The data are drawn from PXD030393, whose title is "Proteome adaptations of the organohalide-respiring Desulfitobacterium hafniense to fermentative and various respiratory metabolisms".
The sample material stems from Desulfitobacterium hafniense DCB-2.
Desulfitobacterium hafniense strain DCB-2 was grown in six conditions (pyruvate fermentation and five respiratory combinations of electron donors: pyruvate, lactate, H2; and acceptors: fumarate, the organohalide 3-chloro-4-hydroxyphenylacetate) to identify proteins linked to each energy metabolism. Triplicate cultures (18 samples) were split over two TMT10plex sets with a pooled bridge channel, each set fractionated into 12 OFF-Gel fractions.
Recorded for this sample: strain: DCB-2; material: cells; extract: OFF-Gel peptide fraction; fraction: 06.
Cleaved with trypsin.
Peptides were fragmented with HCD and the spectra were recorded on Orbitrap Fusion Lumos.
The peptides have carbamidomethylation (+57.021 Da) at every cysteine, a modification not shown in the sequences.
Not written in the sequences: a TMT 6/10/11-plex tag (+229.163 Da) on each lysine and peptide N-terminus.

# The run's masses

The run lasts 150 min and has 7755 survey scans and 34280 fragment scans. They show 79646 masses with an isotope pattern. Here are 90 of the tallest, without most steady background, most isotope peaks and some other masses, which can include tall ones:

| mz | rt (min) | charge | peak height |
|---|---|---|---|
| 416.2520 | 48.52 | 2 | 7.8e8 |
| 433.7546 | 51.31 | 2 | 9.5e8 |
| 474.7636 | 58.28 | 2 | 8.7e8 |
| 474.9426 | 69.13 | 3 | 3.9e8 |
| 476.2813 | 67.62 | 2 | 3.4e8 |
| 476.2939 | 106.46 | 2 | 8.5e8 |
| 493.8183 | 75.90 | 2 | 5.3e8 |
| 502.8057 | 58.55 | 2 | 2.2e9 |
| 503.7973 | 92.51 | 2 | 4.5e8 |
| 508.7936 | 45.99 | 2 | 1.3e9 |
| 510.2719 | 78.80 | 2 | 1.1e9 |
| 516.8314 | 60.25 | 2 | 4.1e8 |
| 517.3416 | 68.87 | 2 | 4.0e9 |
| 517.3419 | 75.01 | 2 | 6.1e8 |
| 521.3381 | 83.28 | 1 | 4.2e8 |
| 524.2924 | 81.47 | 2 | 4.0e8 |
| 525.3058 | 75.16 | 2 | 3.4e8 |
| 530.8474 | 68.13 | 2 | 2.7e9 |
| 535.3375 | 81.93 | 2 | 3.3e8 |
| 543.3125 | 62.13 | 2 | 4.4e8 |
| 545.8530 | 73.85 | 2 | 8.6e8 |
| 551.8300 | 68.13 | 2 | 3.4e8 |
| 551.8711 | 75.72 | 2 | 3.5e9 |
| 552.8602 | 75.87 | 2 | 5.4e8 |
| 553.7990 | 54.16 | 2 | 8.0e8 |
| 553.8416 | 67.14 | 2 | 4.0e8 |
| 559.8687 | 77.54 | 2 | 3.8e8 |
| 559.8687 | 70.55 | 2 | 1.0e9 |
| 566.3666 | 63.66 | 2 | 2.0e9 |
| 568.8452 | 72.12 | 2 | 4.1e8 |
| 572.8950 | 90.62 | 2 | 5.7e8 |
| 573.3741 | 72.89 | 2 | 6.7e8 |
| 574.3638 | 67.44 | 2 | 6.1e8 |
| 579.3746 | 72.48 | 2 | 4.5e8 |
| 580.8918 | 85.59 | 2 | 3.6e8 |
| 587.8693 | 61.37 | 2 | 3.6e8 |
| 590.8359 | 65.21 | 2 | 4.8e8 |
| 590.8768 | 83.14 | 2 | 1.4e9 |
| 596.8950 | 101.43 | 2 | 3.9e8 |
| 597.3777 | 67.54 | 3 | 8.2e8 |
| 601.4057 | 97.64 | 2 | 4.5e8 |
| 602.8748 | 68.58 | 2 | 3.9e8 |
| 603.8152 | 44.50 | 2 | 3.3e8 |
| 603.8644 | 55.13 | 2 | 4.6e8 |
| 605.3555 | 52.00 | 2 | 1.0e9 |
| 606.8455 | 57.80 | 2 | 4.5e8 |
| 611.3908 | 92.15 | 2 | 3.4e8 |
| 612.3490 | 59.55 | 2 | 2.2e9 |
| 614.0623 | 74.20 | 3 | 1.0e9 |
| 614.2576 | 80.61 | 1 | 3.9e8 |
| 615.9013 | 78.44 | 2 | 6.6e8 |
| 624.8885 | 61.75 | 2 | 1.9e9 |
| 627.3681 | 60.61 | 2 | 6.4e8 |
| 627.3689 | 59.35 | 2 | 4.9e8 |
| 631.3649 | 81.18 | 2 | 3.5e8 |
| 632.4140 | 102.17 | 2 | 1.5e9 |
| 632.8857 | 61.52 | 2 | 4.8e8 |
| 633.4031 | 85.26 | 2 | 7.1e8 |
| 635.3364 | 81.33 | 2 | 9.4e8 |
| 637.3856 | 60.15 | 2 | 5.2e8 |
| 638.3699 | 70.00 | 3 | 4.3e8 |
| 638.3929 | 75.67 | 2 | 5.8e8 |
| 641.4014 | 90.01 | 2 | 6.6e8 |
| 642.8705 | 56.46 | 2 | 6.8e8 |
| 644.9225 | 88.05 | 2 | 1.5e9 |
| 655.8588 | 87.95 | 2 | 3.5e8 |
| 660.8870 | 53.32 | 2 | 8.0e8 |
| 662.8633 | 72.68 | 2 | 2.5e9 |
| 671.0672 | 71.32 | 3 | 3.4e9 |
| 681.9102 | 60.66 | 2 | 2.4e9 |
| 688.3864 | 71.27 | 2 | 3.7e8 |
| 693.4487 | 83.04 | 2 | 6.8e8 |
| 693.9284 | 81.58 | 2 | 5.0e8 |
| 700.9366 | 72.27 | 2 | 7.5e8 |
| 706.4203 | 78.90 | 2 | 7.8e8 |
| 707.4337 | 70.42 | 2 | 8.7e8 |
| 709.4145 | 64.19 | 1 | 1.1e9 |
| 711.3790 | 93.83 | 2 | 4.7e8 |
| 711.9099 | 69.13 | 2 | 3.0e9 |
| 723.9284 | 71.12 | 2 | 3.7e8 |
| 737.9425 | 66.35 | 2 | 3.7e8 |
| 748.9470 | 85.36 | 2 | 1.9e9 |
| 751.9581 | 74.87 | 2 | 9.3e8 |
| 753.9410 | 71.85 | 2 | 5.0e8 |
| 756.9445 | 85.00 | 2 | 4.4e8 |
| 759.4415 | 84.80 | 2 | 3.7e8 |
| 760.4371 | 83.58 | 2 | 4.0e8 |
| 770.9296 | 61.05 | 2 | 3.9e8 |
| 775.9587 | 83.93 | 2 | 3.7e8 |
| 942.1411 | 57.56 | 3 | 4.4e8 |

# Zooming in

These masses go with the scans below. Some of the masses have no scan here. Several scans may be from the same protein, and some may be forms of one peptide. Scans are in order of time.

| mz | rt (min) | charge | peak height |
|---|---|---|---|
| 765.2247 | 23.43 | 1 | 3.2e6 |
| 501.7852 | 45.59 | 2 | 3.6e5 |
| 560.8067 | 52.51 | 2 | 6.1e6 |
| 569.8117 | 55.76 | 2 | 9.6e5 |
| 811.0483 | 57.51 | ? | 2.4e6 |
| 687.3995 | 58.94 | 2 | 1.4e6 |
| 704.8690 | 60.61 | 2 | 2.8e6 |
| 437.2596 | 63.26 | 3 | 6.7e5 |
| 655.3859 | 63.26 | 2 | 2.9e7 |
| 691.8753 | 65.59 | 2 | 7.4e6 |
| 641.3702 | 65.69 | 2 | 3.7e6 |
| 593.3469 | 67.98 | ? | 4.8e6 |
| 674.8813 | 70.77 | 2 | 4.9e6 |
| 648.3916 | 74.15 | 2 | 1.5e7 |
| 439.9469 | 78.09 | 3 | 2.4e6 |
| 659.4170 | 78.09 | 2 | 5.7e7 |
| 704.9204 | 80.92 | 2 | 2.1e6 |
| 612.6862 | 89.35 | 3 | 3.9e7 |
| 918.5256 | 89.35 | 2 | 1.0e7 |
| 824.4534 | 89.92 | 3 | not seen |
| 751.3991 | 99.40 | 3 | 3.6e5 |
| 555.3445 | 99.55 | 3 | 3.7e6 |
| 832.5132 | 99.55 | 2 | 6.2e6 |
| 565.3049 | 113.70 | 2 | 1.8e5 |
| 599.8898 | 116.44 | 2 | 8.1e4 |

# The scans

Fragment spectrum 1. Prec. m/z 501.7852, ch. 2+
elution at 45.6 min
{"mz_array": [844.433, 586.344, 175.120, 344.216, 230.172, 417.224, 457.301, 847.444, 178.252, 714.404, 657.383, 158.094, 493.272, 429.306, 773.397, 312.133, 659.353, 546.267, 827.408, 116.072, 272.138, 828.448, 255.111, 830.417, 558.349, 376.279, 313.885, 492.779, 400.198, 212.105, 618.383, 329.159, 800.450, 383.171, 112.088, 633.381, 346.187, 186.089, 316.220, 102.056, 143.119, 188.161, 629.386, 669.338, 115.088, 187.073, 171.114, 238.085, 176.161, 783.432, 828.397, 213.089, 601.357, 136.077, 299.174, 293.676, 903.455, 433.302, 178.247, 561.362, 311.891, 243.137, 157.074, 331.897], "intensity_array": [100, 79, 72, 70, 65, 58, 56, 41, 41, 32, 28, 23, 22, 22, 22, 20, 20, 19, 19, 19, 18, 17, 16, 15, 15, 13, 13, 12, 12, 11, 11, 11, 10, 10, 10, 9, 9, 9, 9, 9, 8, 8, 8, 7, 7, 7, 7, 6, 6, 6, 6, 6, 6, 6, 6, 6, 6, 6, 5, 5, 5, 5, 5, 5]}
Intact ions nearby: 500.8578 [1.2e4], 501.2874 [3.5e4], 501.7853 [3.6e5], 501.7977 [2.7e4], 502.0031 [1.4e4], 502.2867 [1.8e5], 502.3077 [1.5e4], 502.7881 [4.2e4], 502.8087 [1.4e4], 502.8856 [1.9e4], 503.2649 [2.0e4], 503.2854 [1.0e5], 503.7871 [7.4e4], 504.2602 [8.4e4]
Hits: {"NIEAGNR": 0.99}
Peak assignments: 102.06 [imm E], 112.09 [imm R-NH3], 158.09 [y1-NH3], 175.12 [y1], 230.17 [tag ion], 243.14 [internal-IE], 272.14 [y2-NH3], 316.22 [a1], 329.16 [y3-NH3], 344.22 [b1], 346.19 [y3], 400.20 [y4-NH3], 417.22 [y4], 429.31 [a2], 457.30 [b2], 492.78 [prec-H2O(2+)], 493.27 [prec-NH3(2+)], 546.27 [y5], 558.35 [a3], 586.34 [b3], 629.39 [a4], 657.38 [b4], 659.35 [y6], 714.40 [b5], 800.45 [a6], 828.45 [b6]

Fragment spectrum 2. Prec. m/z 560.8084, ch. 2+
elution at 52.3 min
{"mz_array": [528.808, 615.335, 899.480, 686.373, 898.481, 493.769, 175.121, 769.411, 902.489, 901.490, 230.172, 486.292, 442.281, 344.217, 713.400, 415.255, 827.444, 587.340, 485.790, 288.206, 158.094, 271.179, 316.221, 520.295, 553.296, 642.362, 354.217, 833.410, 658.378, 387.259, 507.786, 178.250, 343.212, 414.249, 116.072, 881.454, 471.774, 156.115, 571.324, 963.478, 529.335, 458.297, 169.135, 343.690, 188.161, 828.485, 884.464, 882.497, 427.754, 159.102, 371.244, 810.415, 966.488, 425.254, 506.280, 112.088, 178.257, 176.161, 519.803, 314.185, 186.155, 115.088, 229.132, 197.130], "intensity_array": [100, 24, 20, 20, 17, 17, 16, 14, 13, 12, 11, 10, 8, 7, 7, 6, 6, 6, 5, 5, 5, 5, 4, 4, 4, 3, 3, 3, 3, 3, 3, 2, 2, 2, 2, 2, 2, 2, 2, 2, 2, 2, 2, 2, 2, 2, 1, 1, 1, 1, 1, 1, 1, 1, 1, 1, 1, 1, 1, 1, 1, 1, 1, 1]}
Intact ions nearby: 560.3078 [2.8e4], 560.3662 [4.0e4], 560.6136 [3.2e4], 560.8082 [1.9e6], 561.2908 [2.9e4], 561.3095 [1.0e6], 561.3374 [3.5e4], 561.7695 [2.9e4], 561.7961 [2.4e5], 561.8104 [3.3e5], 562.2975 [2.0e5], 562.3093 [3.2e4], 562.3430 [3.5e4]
Hits: {"NAAEAM[+15.9949]LR": 0.99}
Peak assignments: 112.09 [imm R-NH3], 158.09 [y1-NH3], 175.12 [y1], 230.17 [tag ion], 271.18 [y2-NH3], 288.21 [y2], 316.22 [a1], 344.22 [b1], 371.24 [y3-CH4SO], 387.26 [a2], 415.26 [b2], 442.28 [y4-CH4SO], 458.30 [a3], 486.29 [b3], 506.28 [y4], 528.81 [prec-CH4SO(2+)], 571.32 [y5-CH4SO], 587.34 [a4], 615.34 [b4], 642.36 [y6-CH4SO], 658.38 [a5], 686.37 [b5], 713.40 [y7-CH4SO], 769.41 [b6-CH4SO], 833.41 [b6], 882.50 [b7-CH4SO]

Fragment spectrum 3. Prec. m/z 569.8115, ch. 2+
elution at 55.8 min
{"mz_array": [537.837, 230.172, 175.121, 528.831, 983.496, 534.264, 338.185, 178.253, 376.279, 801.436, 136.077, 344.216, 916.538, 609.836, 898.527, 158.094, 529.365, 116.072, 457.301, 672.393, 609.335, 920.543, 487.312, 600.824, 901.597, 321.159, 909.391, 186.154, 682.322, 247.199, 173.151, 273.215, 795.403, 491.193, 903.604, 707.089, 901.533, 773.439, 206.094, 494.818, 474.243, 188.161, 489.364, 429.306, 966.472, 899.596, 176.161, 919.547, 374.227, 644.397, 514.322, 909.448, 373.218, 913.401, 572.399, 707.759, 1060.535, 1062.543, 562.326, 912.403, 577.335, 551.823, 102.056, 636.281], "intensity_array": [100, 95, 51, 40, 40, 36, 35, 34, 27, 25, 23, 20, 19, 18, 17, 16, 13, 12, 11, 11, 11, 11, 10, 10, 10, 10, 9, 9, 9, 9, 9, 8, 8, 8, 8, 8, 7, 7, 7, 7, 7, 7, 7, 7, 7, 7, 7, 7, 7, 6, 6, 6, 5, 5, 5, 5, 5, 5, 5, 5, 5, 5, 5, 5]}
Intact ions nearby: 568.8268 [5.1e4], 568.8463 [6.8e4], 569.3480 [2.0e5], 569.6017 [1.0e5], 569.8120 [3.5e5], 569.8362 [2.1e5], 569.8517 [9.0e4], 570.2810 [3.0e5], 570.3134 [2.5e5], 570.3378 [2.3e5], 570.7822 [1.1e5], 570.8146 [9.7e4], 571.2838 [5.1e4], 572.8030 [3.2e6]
Hits: {"NIGGTEYR": 0.99}
Peak assignments: 102.06 [imm E], 136.08 [imm Y], 158.09 [y1-NH3], 175.12 [y1], 230.17 [tag ion], 321.16 [y2-NH3], 338.19 [y2], 344.22 [b1], 429.31 [a2], 457.30 [b2], 514.32 [b3], 644.40 [a5], 672.39 [b5], 682.32 [y6], 773.44 [a6], 795.40 [y7], 801.44 [b6]

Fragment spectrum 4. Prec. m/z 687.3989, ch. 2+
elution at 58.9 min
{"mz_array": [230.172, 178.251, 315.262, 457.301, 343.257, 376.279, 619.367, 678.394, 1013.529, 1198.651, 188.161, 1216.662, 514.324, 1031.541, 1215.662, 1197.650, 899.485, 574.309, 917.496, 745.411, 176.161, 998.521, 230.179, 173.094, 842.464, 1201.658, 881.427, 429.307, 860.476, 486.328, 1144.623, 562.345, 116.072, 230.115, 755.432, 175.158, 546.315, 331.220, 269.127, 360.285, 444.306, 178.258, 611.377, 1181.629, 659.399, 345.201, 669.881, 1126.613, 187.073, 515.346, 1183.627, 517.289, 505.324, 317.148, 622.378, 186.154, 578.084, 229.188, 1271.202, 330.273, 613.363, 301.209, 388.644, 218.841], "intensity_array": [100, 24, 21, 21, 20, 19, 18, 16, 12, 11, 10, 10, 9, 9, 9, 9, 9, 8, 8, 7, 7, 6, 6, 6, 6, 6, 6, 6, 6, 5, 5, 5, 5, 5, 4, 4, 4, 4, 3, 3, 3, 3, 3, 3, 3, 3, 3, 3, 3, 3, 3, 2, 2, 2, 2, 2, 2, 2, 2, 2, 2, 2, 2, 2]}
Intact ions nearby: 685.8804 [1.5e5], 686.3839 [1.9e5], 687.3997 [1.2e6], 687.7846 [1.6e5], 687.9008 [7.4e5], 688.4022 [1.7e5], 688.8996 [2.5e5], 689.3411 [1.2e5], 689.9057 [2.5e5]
Hits: {"LNGP[+15.9949]QGGEK": 0.40}
Peak assignments: 187.07 [internal-GE], 230.17 [tag ion], 315.26 [a1], 343.26 [b1], 376.28 [y1], 429.31 [a2], 457.30 [b2], 486.33 [a3], 505.32 [y2], 514.32 [b3], 562.35 [y3], 619.37 [y4], 678.39 [prec-H2O(2+)], 755.43 [b5], 842.46 [y6-H2O], 860.48 [y6], 899.49 [y7-H2O], 917.50 [y7], 998.52 [b8], 1013.53 [y8-H2O], 1031.54 [y8]

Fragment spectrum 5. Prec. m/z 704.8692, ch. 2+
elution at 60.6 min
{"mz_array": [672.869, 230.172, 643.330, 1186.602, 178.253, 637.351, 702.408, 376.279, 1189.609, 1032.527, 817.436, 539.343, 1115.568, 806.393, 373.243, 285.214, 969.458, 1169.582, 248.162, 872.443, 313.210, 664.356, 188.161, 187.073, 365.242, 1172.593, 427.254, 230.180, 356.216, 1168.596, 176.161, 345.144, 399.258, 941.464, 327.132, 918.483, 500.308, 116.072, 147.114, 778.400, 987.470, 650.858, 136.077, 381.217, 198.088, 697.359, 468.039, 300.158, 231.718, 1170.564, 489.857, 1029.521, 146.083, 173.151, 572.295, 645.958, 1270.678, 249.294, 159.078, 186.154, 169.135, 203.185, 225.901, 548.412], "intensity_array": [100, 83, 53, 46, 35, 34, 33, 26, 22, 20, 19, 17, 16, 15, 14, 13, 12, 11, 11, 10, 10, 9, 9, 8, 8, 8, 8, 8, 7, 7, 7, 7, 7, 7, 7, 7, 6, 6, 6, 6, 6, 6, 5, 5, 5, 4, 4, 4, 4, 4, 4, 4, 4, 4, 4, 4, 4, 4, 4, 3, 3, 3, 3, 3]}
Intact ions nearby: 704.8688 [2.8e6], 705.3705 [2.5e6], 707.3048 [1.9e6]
Hits: {"M[+15.9949]NTDYYK": 0.99}
Peak assignments: 136.08 [imm Y], 230.17 [tag ion], 376.28 [y1], 427.25 [b2-CH4SO], 539.34 [y2], 643.33 [b4-CH4SO], 672.87 [prec-CH4SO(2+)], 702.41 [y3], 806.39 [b5-CH4SO], 817.44 [y4], 918.48 [y5], 969.46 [b6-CH4SO], 1032.53 [y6]

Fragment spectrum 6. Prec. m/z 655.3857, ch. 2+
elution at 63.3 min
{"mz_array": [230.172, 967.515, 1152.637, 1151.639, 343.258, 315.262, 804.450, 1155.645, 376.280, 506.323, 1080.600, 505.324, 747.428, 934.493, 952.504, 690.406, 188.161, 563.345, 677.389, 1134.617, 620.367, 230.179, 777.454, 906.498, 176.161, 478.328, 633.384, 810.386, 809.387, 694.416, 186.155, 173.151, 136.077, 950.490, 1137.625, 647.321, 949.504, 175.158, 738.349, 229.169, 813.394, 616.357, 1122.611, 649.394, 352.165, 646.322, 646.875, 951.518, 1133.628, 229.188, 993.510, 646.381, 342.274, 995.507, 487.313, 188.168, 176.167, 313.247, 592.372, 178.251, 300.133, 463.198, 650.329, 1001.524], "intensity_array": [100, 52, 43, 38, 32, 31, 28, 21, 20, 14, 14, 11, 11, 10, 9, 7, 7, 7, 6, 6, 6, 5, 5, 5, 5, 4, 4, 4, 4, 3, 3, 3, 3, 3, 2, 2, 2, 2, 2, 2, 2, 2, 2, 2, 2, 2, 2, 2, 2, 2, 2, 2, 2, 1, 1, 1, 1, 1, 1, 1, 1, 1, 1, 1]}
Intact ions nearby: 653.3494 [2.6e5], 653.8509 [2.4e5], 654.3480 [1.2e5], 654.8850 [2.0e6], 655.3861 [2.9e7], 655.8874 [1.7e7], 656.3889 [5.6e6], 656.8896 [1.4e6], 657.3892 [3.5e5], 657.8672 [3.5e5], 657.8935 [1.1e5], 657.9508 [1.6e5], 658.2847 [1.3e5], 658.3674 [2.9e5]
Hits: {"IYGGGQEK": 0.99}
Peak assignments: 136.08 [imm Y], 230.17 [tag ion], 300.13 [internal-GGGQ], 315.26 [a1], 343.26 [b1], 376.28 [y1], 478.33 [a2], 487.31 [y2-H2O], 505.32 [y2], 506.32 [b2], 563.35 [b3], 592.37 [a4], 616.36 [y3-NH3], 620.37 [b4], 633.38 [y3], 646.38 [prec-H2O(2+)], 646.88 [prec-NH3(2+)], 649.39 [a5], 677.39 [b5], 690.41 [y4], 747.43 [y5], 804.45 [y6], 906.50 [a7], 934.49 [b7], 949.50 [y7-H2O], 950.49 [y7-NH3], 967.52 [y7]

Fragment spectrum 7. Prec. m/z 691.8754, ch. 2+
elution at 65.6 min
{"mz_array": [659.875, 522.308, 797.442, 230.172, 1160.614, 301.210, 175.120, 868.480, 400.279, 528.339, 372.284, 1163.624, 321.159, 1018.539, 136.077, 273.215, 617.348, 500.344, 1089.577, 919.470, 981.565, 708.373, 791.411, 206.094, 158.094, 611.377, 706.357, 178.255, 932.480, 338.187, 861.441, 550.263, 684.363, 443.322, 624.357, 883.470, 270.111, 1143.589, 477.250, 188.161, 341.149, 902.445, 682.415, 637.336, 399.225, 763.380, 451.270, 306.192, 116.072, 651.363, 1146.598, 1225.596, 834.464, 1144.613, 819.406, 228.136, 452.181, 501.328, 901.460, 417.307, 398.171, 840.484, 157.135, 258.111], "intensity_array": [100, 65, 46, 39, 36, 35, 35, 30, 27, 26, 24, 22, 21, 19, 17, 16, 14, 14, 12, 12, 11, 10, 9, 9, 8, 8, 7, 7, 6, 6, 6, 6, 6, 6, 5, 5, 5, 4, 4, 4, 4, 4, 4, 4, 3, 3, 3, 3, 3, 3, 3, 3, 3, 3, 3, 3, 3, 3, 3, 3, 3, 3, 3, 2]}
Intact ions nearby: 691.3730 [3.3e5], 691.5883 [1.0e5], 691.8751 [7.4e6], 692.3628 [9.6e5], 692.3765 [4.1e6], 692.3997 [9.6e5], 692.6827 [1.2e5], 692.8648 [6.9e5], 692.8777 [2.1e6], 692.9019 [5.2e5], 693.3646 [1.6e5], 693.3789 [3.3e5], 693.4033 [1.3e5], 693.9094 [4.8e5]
Hits: {"AVQM[+15.9949]ADAIYR": 0.99}
Peak assignments: 136.08 [imm Y], 158.09 [y1-NH3], 175.12 [y1], 230.17 [tag ion], 258.11 [internal-ADA], 273.22 [a1], 301.21 [b1], 321.16 [y2-NH3], 338.19 [y2], 372.28 [a2], 400.28 [b2], 451.27 [y3], 500.34 [a3], 522.31 [y4], 528.34 [b3], 611.38 [b4-CH4SO], 637.34 [y5], 659.88 [prec-CH4SO(2+)], 682.42 [b5-CH4SO], 708.37 [y6], 791.41 [y7-CH4SO], 797.44 [b6-CH4SO], 861.44 [b6], 868.48 [b7-CH4SO], 919.47 [y8-CH4SO], 932.48 [b7], 981.57 [b8-CH4SO], 1018.54 [y9-CH4SO]

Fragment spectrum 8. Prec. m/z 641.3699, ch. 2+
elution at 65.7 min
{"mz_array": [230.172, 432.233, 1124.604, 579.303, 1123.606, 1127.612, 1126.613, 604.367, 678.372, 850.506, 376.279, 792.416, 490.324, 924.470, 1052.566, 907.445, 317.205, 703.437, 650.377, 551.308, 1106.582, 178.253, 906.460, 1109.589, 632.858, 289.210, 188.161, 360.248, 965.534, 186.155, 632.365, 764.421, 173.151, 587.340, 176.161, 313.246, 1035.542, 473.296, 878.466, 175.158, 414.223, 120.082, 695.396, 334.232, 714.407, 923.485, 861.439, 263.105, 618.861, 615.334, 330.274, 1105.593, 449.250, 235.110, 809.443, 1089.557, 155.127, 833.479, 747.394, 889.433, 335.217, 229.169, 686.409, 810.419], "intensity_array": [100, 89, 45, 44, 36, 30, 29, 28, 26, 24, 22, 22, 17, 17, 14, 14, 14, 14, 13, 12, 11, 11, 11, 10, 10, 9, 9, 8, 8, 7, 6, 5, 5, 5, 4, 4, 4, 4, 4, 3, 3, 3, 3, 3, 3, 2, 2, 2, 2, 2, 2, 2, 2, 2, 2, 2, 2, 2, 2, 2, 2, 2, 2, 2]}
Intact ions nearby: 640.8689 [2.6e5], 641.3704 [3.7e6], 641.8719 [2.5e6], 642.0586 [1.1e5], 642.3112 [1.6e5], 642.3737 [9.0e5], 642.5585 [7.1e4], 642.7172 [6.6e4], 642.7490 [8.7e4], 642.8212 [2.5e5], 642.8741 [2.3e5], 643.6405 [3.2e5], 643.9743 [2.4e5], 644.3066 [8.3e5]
Hits: {"SDFVNNK": 0.99}
Peak assignments: 120.08 [imm F], 230.17 [tag ion], 235.11 [internal-DF-CO], 263.11 [internal-DF], 289.21 [a1], 317.21 [b1], 376.28 [y1], 414.22 [b2-H2O], 432.23 [b2], 473.30 [y2-NH3], 490.32 [y2], 551.31 [a3], 579.30 [b3], 587.34 [y3-NH3], 604.37 [y3], 632.37 [prec-H2O(2+)], 632.86 [prec-NH3(2+)], 650.38 [a4], 678.37 [b4], 686.41 [y4-NH3], 703.44 [y4], 764.42 [a5], 792.42 [b5], 833.48 [y5-NH3], 850.51 [y5], 878.47 [a6], 889.43 [b6-NH3], 906.46 [b6], 965.53 [y6]

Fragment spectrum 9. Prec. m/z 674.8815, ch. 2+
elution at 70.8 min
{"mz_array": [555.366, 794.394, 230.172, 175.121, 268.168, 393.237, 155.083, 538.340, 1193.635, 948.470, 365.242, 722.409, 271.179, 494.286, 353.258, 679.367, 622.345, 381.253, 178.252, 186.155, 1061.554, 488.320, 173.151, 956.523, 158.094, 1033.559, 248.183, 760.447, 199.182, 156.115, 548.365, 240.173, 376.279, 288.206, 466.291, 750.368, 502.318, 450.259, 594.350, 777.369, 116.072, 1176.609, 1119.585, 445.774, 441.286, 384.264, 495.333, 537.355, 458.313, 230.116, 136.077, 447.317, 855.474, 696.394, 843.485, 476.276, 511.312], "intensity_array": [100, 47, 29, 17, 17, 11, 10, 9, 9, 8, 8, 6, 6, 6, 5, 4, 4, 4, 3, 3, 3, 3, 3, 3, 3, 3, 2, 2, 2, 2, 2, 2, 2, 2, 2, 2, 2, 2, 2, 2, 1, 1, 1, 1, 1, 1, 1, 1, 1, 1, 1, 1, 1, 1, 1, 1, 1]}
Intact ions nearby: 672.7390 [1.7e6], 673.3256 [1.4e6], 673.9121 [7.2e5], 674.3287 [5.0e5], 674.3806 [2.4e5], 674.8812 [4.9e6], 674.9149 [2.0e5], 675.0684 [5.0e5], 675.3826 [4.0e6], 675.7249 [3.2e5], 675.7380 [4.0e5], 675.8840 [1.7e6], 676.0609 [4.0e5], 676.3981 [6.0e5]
Hits: {"YTQGDPGLIR": 0.99}
Peak assignments: 136.08 [imm Y], 155.08 [internal-PG], 158.09 [y1-NH3], 175.12 [y1], 230.12 [internal-TQ], 230.17 [tag ion], 268.17 [internal-PGL], 271.18 [y2-NH3], 288.21 [y2], 365.24 [a1], 381.25 [internal-PGLI], 384.26 [y3-NH3], 393.24 [b1], 441.29 [y4-NH3], 458.31 [y4], 466.29 [a2], 476.28 [b2-H2O], 494.29 [b2], 538.34 [y5-NH3], 555.37 [y5], 594.35 [a3], 622.35 [b3], 679.37 [b4], 777.37 [b5-NH3], 794.39 [b5], 855.47 [y8], 948.47 [b7], 956.52 [y9], 1033.56 [a8], 1061.55 [b8]

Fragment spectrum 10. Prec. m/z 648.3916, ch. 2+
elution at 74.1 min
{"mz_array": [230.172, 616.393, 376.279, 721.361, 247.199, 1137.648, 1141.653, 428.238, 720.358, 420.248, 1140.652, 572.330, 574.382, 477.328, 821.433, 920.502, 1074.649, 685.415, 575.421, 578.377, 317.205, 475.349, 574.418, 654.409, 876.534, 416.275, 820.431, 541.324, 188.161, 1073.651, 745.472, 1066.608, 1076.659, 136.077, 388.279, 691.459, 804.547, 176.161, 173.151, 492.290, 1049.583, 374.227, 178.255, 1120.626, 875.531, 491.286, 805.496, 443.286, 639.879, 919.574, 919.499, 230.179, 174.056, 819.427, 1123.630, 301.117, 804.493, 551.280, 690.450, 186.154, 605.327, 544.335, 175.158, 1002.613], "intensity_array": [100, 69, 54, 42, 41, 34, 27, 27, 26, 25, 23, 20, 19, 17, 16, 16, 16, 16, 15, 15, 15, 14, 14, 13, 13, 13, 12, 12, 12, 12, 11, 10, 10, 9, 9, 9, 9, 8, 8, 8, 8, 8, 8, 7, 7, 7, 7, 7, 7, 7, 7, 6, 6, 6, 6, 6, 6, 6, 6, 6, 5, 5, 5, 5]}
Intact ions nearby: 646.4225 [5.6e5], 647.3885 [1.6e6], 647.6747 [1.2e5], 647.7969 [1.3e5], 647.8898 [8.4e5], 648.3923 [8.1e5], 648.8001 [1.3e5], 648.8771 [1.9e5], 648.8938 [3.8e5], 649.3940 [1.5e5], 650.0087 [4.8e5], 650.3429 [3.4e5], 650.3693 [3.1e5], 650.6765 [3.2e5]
Hits: {"M[+15.9949]DLITTK": 0.90}
Peak assignments: 230.17 [tag ion], 376.28 [y1], 428.24 [b2-CH4SO], 477.33 [y2], 541.32 [b3-CH4SO], 578.38 [y3], 605.33 [b3], 616.39 [prec-CH4SO(2+)], 639.88 [prec-NH3(2+)], 654.41 [b4-CH4SO], 691.46 [y4], 804.55 [y5], 919.57 [y6], 920.50 [b6]

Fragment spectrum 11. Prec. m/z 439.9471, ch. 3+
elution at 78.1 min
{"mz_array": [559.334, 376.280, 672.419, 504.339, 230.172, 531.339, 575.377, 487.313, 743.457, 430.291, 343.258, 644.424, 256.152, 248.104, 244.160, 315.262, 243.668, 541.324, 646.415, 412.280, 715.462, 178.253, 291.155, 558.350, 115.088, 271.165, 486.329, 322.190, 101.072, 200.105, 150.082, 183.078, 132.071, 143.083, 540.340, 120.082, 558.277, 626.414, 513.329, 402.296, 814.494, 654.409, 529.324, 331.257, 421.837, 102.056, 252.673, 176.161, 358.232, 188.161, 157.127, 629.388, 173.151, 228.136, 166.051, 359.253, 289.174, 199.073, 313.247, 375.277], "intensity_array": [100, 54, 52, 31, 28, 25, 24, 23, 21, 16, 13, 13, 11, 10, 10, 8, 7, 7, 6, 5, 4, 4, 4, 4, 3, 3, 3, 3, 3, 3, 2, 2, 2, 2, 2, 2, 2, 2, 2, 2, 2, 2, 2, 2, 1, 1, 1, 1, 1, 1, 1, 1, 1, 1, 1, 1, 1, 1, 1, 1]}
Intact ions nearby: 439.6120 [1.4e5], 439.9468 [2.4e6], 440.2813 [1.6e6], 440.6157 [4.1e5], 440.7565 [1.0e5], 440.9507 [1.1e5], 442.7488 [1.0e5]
Hits: {"ISELAAQK": 0.99}
Peak assignments: 101.07 [imm Q], 102.06 [imm E], 115.09 [internal-AA-CO], 143.08 [internal-AA], 200.11 [internal-AQ], 230.17 [tag ion], 244.16 [y2-NH3(2+)], 252.67 [y2(2+)], 315.26 [a1], 343.26 [b1], 359.25 [y1-NH3], 376.28 [y1], 402.30 [a2], 412.28 [b2-H2O], 430.29 [b2], 486.33 [y2-H2O], 487.31 [y2-NH3], 504.34 [y2], 531.34 [a3], 541.32 [b3-H2O], 558.35 [y3-NH3], 559.33 [b3], 575.38 [y3], 629.39 [y4-NH3], 644.42 [a4], 646.42 [y4], 654.41 [b4-H2O], 672.42 [b4], 715.46 [a5], 743.46 [b5], 814.49 [b6]

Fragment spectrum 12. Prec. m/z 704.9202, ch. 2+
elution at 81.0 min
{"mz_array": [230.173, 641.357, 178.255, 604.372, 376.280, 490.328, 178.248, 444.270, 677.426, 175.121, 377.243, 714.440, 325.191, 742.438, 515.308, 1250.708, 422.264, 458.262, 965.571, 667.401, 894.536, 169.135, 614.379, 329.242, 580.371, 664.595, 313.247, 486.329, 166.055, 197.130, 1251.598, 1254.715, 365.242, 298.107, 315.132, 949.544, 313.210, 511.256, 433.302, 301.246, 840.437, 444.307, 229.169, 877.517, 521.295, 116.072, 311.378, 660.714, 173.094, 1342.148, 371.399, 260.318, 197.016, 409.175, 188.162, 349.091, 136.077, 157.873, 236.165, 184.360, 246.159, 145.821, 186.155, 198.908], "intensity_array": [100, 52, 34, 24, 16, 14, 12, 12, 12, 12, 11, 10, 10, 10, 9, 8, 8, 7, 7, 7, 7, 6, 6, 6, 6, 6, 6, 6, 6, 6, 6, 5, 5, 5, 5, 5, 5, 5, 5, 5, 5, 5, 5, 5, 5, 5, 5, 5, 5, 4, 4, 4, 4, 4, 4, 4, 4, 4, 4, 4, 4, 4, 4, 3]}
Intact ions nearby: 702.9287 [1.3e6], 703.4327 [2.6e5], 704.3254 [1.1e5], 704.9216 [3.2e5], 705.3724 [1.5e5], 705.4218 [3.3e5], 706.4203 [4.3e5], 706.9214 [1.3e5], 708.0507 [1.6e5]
Hits: {"VDAVQSFGK": 0.99}
Peak assignments: 230.17 [tag ion], 301.25 [a1], 329.24 [b1], 376.28 [y1], 433.30 [y2], 444.27 [b2], 515.31 [b3], 580.37 [y3], 614.38 [b4], 667.40 [y4], 714.44 [a5], 742.44 [b5], 894.54 [y6], 965.57 [y7]

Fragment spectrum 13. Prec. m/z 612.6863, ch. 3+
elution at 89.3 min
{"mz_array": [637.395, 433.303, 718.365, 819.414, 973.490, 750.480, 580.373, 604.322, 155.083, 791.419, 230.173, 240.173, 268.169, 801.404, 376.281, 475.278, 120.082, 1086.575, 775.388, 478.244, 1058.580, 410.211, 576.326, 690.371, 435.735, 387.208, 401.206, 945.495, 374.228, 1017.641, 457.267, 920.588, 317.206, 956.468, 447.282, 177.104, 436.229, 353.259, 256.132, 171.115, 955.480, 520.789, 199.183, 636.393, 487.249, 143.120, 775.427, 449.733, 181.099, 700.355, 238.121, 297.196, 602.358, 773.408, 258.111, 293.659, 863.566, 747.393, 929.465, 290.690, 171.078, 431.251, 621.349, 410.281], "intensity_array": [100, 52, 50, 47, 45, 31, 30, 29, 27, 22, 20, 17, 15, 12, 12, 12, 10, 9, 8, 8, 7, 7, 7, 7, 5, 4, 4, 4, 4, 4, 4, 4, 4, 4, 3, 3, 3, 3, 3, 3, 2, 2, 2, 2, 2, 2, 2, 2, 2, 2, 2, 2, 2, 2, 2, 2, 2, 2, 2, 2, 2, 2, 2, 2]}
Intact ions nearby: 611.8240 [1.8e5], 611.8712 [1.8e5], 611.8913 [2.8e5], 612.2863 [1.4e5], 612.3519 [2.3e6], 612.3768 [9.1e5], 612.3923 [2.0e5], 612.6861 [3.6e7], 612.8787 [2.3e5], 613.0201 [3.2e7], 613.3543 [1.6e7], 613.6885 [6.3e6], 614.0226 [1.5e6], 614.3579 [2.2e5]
Hits: {"SGTENTPGIIGFGK": 0.99}
Peak assignments: 120.08 [imm F], 143.12 [internal-GI-CO], 155.08 [internal-PG], 171.12 [internal-GI], 230.17 [tag ion], 238.12 [internal-TPG-H2O], 256.13 [internal-TPG], 268.17 [internal-PGI], 290.69 [y3(2+)], 317.21 [b1], 374.23 [b2], 376.28 [y1], 433.30 [y2], 447.28 [a3], 457.27 [b3-H2O], 475.28 [b3], 576.33 [a4], 580.37 [y3], 604.32 [b4], 637.40 [y4], 690.37 [a5], 700.36 [b5-H2O], 718.37 [b5], 750.48 [y5], 791.42 [a6], 801.40 [b6-H2O], 819.41 [b6], 863.57 [y6], 920.59 [y7], 945.50 [a8], 955.48 [b8-H2O], 956.47 [b8-NH3], 973.49 [b8], 1017.64 [y8], 1058.58 [a9], 1086.58 [b9]

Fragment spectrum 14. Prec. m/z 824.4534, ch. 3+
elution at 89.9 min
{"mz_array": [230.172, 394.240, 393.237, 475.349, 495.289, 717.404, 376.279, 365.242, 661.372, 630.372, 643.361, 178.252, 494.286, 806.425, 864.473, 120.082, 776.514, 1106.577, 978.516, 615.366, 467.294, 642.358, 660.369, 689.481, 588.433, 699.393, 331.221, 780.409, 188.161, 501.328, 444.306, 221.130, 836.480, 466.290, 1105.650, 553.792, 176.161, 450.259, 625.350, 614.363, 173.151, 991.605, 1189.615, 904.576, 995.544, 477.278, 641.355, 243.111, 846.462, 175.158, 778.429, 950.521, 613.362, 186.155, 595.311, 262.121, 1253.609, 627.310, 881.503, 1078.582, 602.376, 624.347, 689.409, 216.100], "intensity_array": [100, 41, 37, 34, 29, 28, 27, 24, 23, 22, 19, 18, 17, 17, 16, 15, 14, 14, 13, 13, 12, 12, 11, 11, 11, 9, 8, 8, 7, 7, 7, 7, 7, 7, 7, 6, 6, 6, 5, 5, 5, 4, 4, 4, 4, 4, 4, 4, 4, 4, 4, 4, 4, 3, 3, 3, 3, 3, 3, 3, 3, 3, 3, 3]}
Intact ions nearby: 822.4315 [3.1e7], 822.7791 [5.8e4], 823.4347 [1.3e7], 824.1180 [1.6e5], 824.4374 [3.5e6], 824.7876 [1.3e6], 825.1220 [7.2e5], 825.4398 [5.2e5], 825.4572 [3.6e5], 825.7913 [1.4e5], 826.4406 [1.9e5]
Hits: {"TLGESFNQM[+15.9949]INSQSTIVK": 0.99}
Peak assignments: 120.08 [imm F], 230.17 [tag ion], 331.22 [b1], 376.28 [y1], 444.31 [b2], 475.35 [y2], 501.33 [b3], 588.43 [y3], 602.38 [a4], 630.37 [b4], 689.41 [a5], 689.48 [y4], 699.39 [b5-H2O], 717.40 [b5], 776.51 [y5], 836.48 [a6], 846.46 [b6-H2O], 864.47 [b6], 904.58 [y6], 950.52 [a7], 978.52 [b7], 991.61 [y7], 1078.58 [a8], 1105.65 [y8], 1106.58 [b8], 1189.62 [b9-CH4SO], 1253.61 [b9]

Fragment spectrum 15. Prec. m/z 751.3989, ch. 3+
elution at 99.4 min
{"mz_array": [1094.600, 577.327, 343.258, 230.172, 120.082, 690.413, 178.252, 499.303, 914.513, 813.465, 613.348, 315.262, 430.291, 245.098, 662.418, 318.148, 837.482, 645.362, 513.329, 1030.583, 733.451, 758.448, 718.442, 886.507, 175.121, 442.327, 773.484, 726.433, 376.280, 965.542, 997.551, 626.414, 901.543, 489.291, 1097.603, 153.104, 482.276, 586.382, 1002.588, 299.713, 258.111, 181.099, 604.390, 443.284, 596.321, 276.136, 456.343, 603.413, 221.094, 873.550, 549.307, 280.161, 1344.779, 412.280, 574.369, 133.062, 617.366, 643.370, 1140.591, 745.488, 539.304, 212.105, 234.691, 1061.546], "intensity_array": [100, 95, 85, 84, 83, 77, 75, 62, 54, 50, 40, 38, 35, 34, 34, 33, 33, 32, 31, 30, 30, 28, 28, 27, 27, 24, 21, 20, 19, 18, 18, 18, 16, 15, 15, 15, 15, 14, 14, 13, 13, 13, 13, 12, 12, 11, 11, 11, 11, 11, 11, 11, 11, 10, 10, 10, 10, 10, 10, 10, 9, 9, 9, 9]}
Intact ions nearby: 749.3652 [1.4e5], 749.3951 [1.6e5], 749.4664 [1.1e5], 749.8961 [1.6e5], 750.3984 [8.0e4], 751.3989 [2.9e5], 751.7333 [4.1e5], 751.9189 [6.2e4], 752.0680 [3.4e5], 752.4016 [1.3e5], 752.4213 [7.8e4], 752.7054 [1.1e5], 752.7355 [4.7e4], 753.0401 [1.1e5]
Hits: {"ISM[+15.9949]IFQEPM[+15.9949]TSLNPVQR": 0.99}
Peak assignments: 120.08 [imm F], 175.12 [y1], 212.11 [internal-NP], 230.17 [tag ion], 245.10 [internal-PM[+15.9949]], 258.11 [internal-QE], 276.14 [internal-FQ], 315.26 [a1], 343.26 [b1], 412.28 [b2-H2O], 430.29 [b2], 482.28 [y4-NH3], 499.30 [y4], 513.33 [b3-CH4SO], 577.33 [b3], 596.32 [y5-NH3], 613.35 [y5], 626.41 [b4-CH4SO], 662.42 [a4], 690.41 [b4], 726.43 [y6], 773.48 [b5-CH4SO], 813.47 [y7], 837.48 [b5], 901.54 [b6-CH4SO], 914.51 [y8], 965.54 [b6], 997.55 [y9-CH4SO], 1030.58 [b7-CH4SO], 1061.55 [y9], 1094.60 [y10-CH4SO], 1140.59 [y10-H2O]

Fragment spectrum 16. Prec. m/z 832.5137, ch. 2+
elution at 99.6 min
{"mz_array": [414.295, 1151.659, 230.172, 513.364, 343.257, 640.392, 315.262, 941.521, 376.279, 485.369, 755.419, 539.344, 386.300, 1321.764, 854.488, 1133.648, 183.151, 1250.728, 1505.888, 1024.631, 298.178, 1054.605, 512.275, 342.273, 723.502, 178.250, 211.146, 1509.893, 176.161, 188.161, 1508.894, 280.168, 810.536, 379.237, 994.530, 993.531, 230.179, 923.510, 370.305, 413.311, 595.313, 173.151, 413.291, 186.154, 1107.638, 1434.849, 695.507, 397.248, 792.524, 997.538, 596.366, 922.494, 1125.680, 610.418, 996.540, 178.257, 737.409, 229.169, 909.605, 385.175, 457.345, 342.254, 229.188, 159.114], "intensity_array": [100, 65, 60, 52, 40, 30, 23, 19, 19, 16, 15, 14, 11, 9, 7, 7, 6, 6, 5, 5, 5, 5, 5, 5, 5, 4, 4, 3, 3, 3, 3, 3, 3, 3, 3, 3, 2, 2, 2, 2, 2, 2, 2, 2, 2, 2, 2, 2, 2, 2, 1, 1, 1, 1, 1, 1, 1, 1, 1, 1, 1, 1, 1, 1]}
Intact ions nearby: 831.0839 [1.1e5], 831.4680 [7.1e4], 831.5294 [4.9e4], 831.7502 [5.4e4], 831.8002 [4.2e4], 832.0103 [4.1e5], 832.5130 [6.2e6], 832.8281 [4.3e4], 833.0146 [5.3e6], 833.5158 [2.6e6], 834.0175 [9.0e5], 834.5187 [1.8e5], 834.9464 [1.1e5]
Hits: {"IAVPISVDTYK": 0.99}
Peak assignments: 183.15 [internal-PI-CO], 211.15 [internal-PI], 230.17 [tag ion], 280.17 [internal-PIS-H2O], 298.18 [internal-PIS], 315.26 [a1], 343.26 [b1], 376.28 [y1], 386.30 [a2], 397.25 [internal-VPIS], 414.30 [b2], 485.37 [a3], 512.28 [internal-PISVD], 513.36 [b3], 539.34 [y2], 610.42 [b4], 640.39 [y3], 695.51 [a5], 723.50 [b5], 737.41 [y4-H2O], 755.42 [y4], 792.52 [b6-H2O], 810.54 [b6], 854.49 [y5], 909.61 [b7], 923.51 [y6-H2O], 941.52 [y6], 1024.63 [b8], 1054.61 [y7], 1125.68 [b9], 1133.65 [y8-H2O], 1151.66 [y8], 1250.73 [y9], 1321.76 [y10]

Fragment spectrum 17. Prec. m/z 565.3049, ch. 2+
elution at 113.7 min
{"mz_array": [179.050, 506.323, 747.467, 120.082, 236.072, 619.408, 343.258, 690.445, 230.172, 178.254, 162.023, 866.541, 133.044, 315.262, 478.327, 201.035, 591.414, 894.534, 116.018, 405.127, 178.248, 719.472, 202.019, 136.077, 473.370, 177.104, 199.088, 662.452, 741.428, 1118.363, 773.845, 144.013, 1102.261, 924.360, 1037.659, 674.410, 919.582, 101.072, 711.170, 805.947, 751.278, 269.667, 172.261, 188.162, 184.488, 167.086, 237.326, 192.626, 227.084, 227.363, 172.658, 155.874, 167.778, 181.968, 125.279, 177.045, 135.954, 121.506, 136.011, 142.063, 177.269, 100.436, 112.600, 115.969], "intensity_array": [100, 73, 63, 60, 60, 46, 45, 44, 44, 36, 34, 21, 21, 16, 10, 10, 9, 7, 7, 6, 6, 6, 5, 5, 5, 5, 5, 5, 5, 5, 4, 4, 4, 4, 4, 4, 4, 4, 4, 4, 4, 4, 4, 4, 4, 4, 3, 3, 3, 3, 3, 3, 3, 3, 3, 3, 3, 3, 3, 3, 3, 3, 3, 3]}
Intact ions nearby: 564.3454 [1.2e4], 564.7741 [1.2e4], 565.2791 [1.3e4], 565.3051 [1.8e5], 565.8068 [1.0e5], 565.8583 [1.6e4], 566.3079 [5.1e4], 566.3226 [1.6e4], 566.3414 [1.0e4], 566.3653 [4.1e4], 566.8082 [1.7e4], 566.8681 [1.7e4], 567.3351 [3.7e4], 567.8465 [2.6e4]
Hits: {"LYLAGFGC": 0.99}
Peak assignments: 120.08 [imm F], 133.04 [imm C(cam)], 136.08 [imm Y], 179.05 [y1], 230.17 [tag ion], 236.07 [y2], 315.26 [a1], 343.26 [b1], 478.33 [a2], 506.32 [b2], 591.41 [a3], 619.41 [b3], 662.45 [a4], 690.45 [b4], 719.47 [a5], 747.47 [b5], 866.54 [a6], 894.53 [b6]

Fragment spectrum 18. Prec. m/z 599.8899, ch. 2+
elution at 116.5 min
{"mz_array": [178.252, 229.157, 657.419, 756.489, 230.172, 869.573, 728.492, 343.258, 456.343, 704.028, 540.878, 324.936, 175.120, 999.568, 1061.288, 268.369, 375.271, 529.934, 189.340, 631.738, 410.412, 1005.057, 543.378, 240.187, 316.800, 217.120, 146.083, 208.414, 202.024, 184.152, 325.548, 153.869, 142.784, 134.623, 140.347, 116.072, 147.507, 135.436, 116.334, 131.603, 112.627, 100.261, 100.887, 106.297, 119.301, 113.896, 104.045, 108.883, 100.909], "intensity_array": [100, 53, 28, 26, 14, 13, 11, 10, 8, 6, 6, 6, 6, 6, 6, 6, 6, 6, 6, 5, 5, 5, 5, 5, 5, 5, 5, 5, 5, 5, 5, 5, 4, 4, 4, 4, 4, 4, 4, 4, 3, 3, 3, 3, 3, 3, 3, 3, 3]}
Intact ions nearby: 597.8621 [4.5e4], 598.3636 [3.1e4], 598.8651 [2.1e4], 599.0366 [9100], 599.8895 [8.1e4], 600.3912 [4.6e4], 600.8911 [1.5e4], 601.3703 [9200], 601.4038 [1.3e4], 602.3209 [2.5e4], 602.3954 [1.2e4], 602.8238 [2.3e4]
Hits: {"IISGGVITPL": 0.99}
Peak assignments: 229.16 [y2], 230.17 [tag ion], 343.26 [b1], 456.34 [b2], 543.38 [b3], 657.42 [b5], 728.49 [a6], 756.49 [b6], 869.57 [b7]

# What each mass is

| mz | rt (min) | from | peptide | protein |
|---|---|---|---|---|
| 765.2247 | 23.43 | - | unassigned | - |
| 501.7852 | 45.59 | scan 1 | NIEAGNR | FAD-dependent pyridine nucleotide-disulphide oxidoreductase (B8FX60) |
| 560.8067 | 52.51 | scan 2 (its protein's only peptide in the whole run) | NAAEAM[+15.9949]LR | B3/4 domain protein (B8FSM8) (rests on one peptide) |
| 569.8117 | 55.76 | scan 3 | NIGGTEYR | NAD-dependent epimerase/dehydratase (B8FY69) |
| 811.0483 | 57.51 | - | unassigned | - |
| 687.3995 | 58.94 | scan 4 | LNGP[+15.9949]QGGEK (only a guess) | iscS, if the peptide is right |
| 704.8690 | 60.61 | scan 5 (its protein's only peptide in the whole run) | M[+15.9949]NTDYYK | Uncharacterized protein (B8FSB2) (rests on one peptide) |
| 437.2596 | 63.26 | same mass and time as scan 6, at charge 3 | IYGGGQEK | iscS |
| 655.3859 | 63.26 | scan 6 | IYGGGQEK | iscS |
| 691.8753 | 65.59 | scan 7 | AVQM[+15.9949]ADAIYR | Dihydropteroate synthase (B8FZD6) |
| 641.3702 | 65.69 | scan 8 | SDFVNNK | Polyprenyl synthetase (Q251U4) |
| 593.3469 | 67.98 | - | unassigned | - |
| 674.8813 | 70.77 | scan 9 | YTQGDPGLIR | NAD-dependent epimerase/dehydratase (B8FY69) |
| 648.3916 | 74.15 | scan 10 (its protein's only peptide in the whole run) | M[+15.9949]DLITTK | DNA-binding protein (B8FSI1) (rests on one peptide) |
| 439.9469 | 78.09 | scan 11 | ISELAAQK | HesB/YadR/YfhF-family protein (B8G1I0) |
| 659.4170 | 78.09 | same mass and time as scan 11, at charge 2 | ISELAAQK | HesB/YadR/YfhF-family protein (B8G1I0) |
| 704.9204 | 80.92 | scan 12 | VDAVQSFGK | iscS |
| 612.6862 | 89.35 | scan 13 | SGTENTPGIIGFGK | iscS |
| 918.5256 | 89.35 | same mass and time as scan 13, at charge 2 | SGTENTPGIIGFGK | iscS |
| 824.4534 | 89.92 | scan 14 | TLGESFNQM[+15.9949]INSQSTIVK | Methyl-accepting chemotaxis sensory transducer with Cache sensor (B8G2H9) |
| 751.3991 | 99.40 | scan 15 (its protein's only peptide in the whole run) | ISM[+15.9949]IFQEPM[+15.9949]TSLNPVQR | Oligopeptide/dipeptide ABC transporter, ATPase subunit (B8G200) (rests on one peptide) |
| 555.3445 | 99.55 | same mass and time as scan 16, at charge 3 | IAVPISVDTYK | Dihydropteroate synthase (B8FZD6) |
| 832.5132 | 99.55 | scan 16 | IAVPISVDTYK | Dihydropteroate synthase (B8FZD6) |
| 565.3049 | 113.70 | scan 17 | LYLAGFGC | HesB/YadR/YfhF-family protein (B8G1I0) |
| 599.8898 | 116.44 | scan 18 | IISGGVITPL | FAD-dependent pyridine nucleotide-disulphide oxidoreductase (B8FX60) |

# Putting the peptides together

- Scans 1 and 18: 2 peptides of FAD-dependent pyridine nucleotide-disulphide oxidoreductase (Dhaf_0883, B8FX60). These scans cover residues 328-337 and 410-416 of its 422 residues.
- Scans 3 and 9: 2 peptides of NAD-dependent epimerase/dehydratase (Dhaf_0893, B8FY69). These scans cover residues 228-235 and 247-256 of its 306 residues.
- Scans 6, 12 and 13: 3 peptides of Cysteine desulfurase IscS (iscS, B8FQR1). These scans cover residues 175-183, 224-231 and 235-248 of its 400 residues. Scan 4 may belong here too.
- Scans 7 and 16: 2 peptides of Dihydropteroate synthase (Dhaf_0151, B8FZD6). These scans cover residues 215-225 and 388-397 of its 407 residues.
- Scans 11 and 17: 2 peptides of HesB/YadR/YfhF-family protein (Dhaf_3213, B8G1I0). These scans cover residues 4-11 and 28-35 of its 112 residues.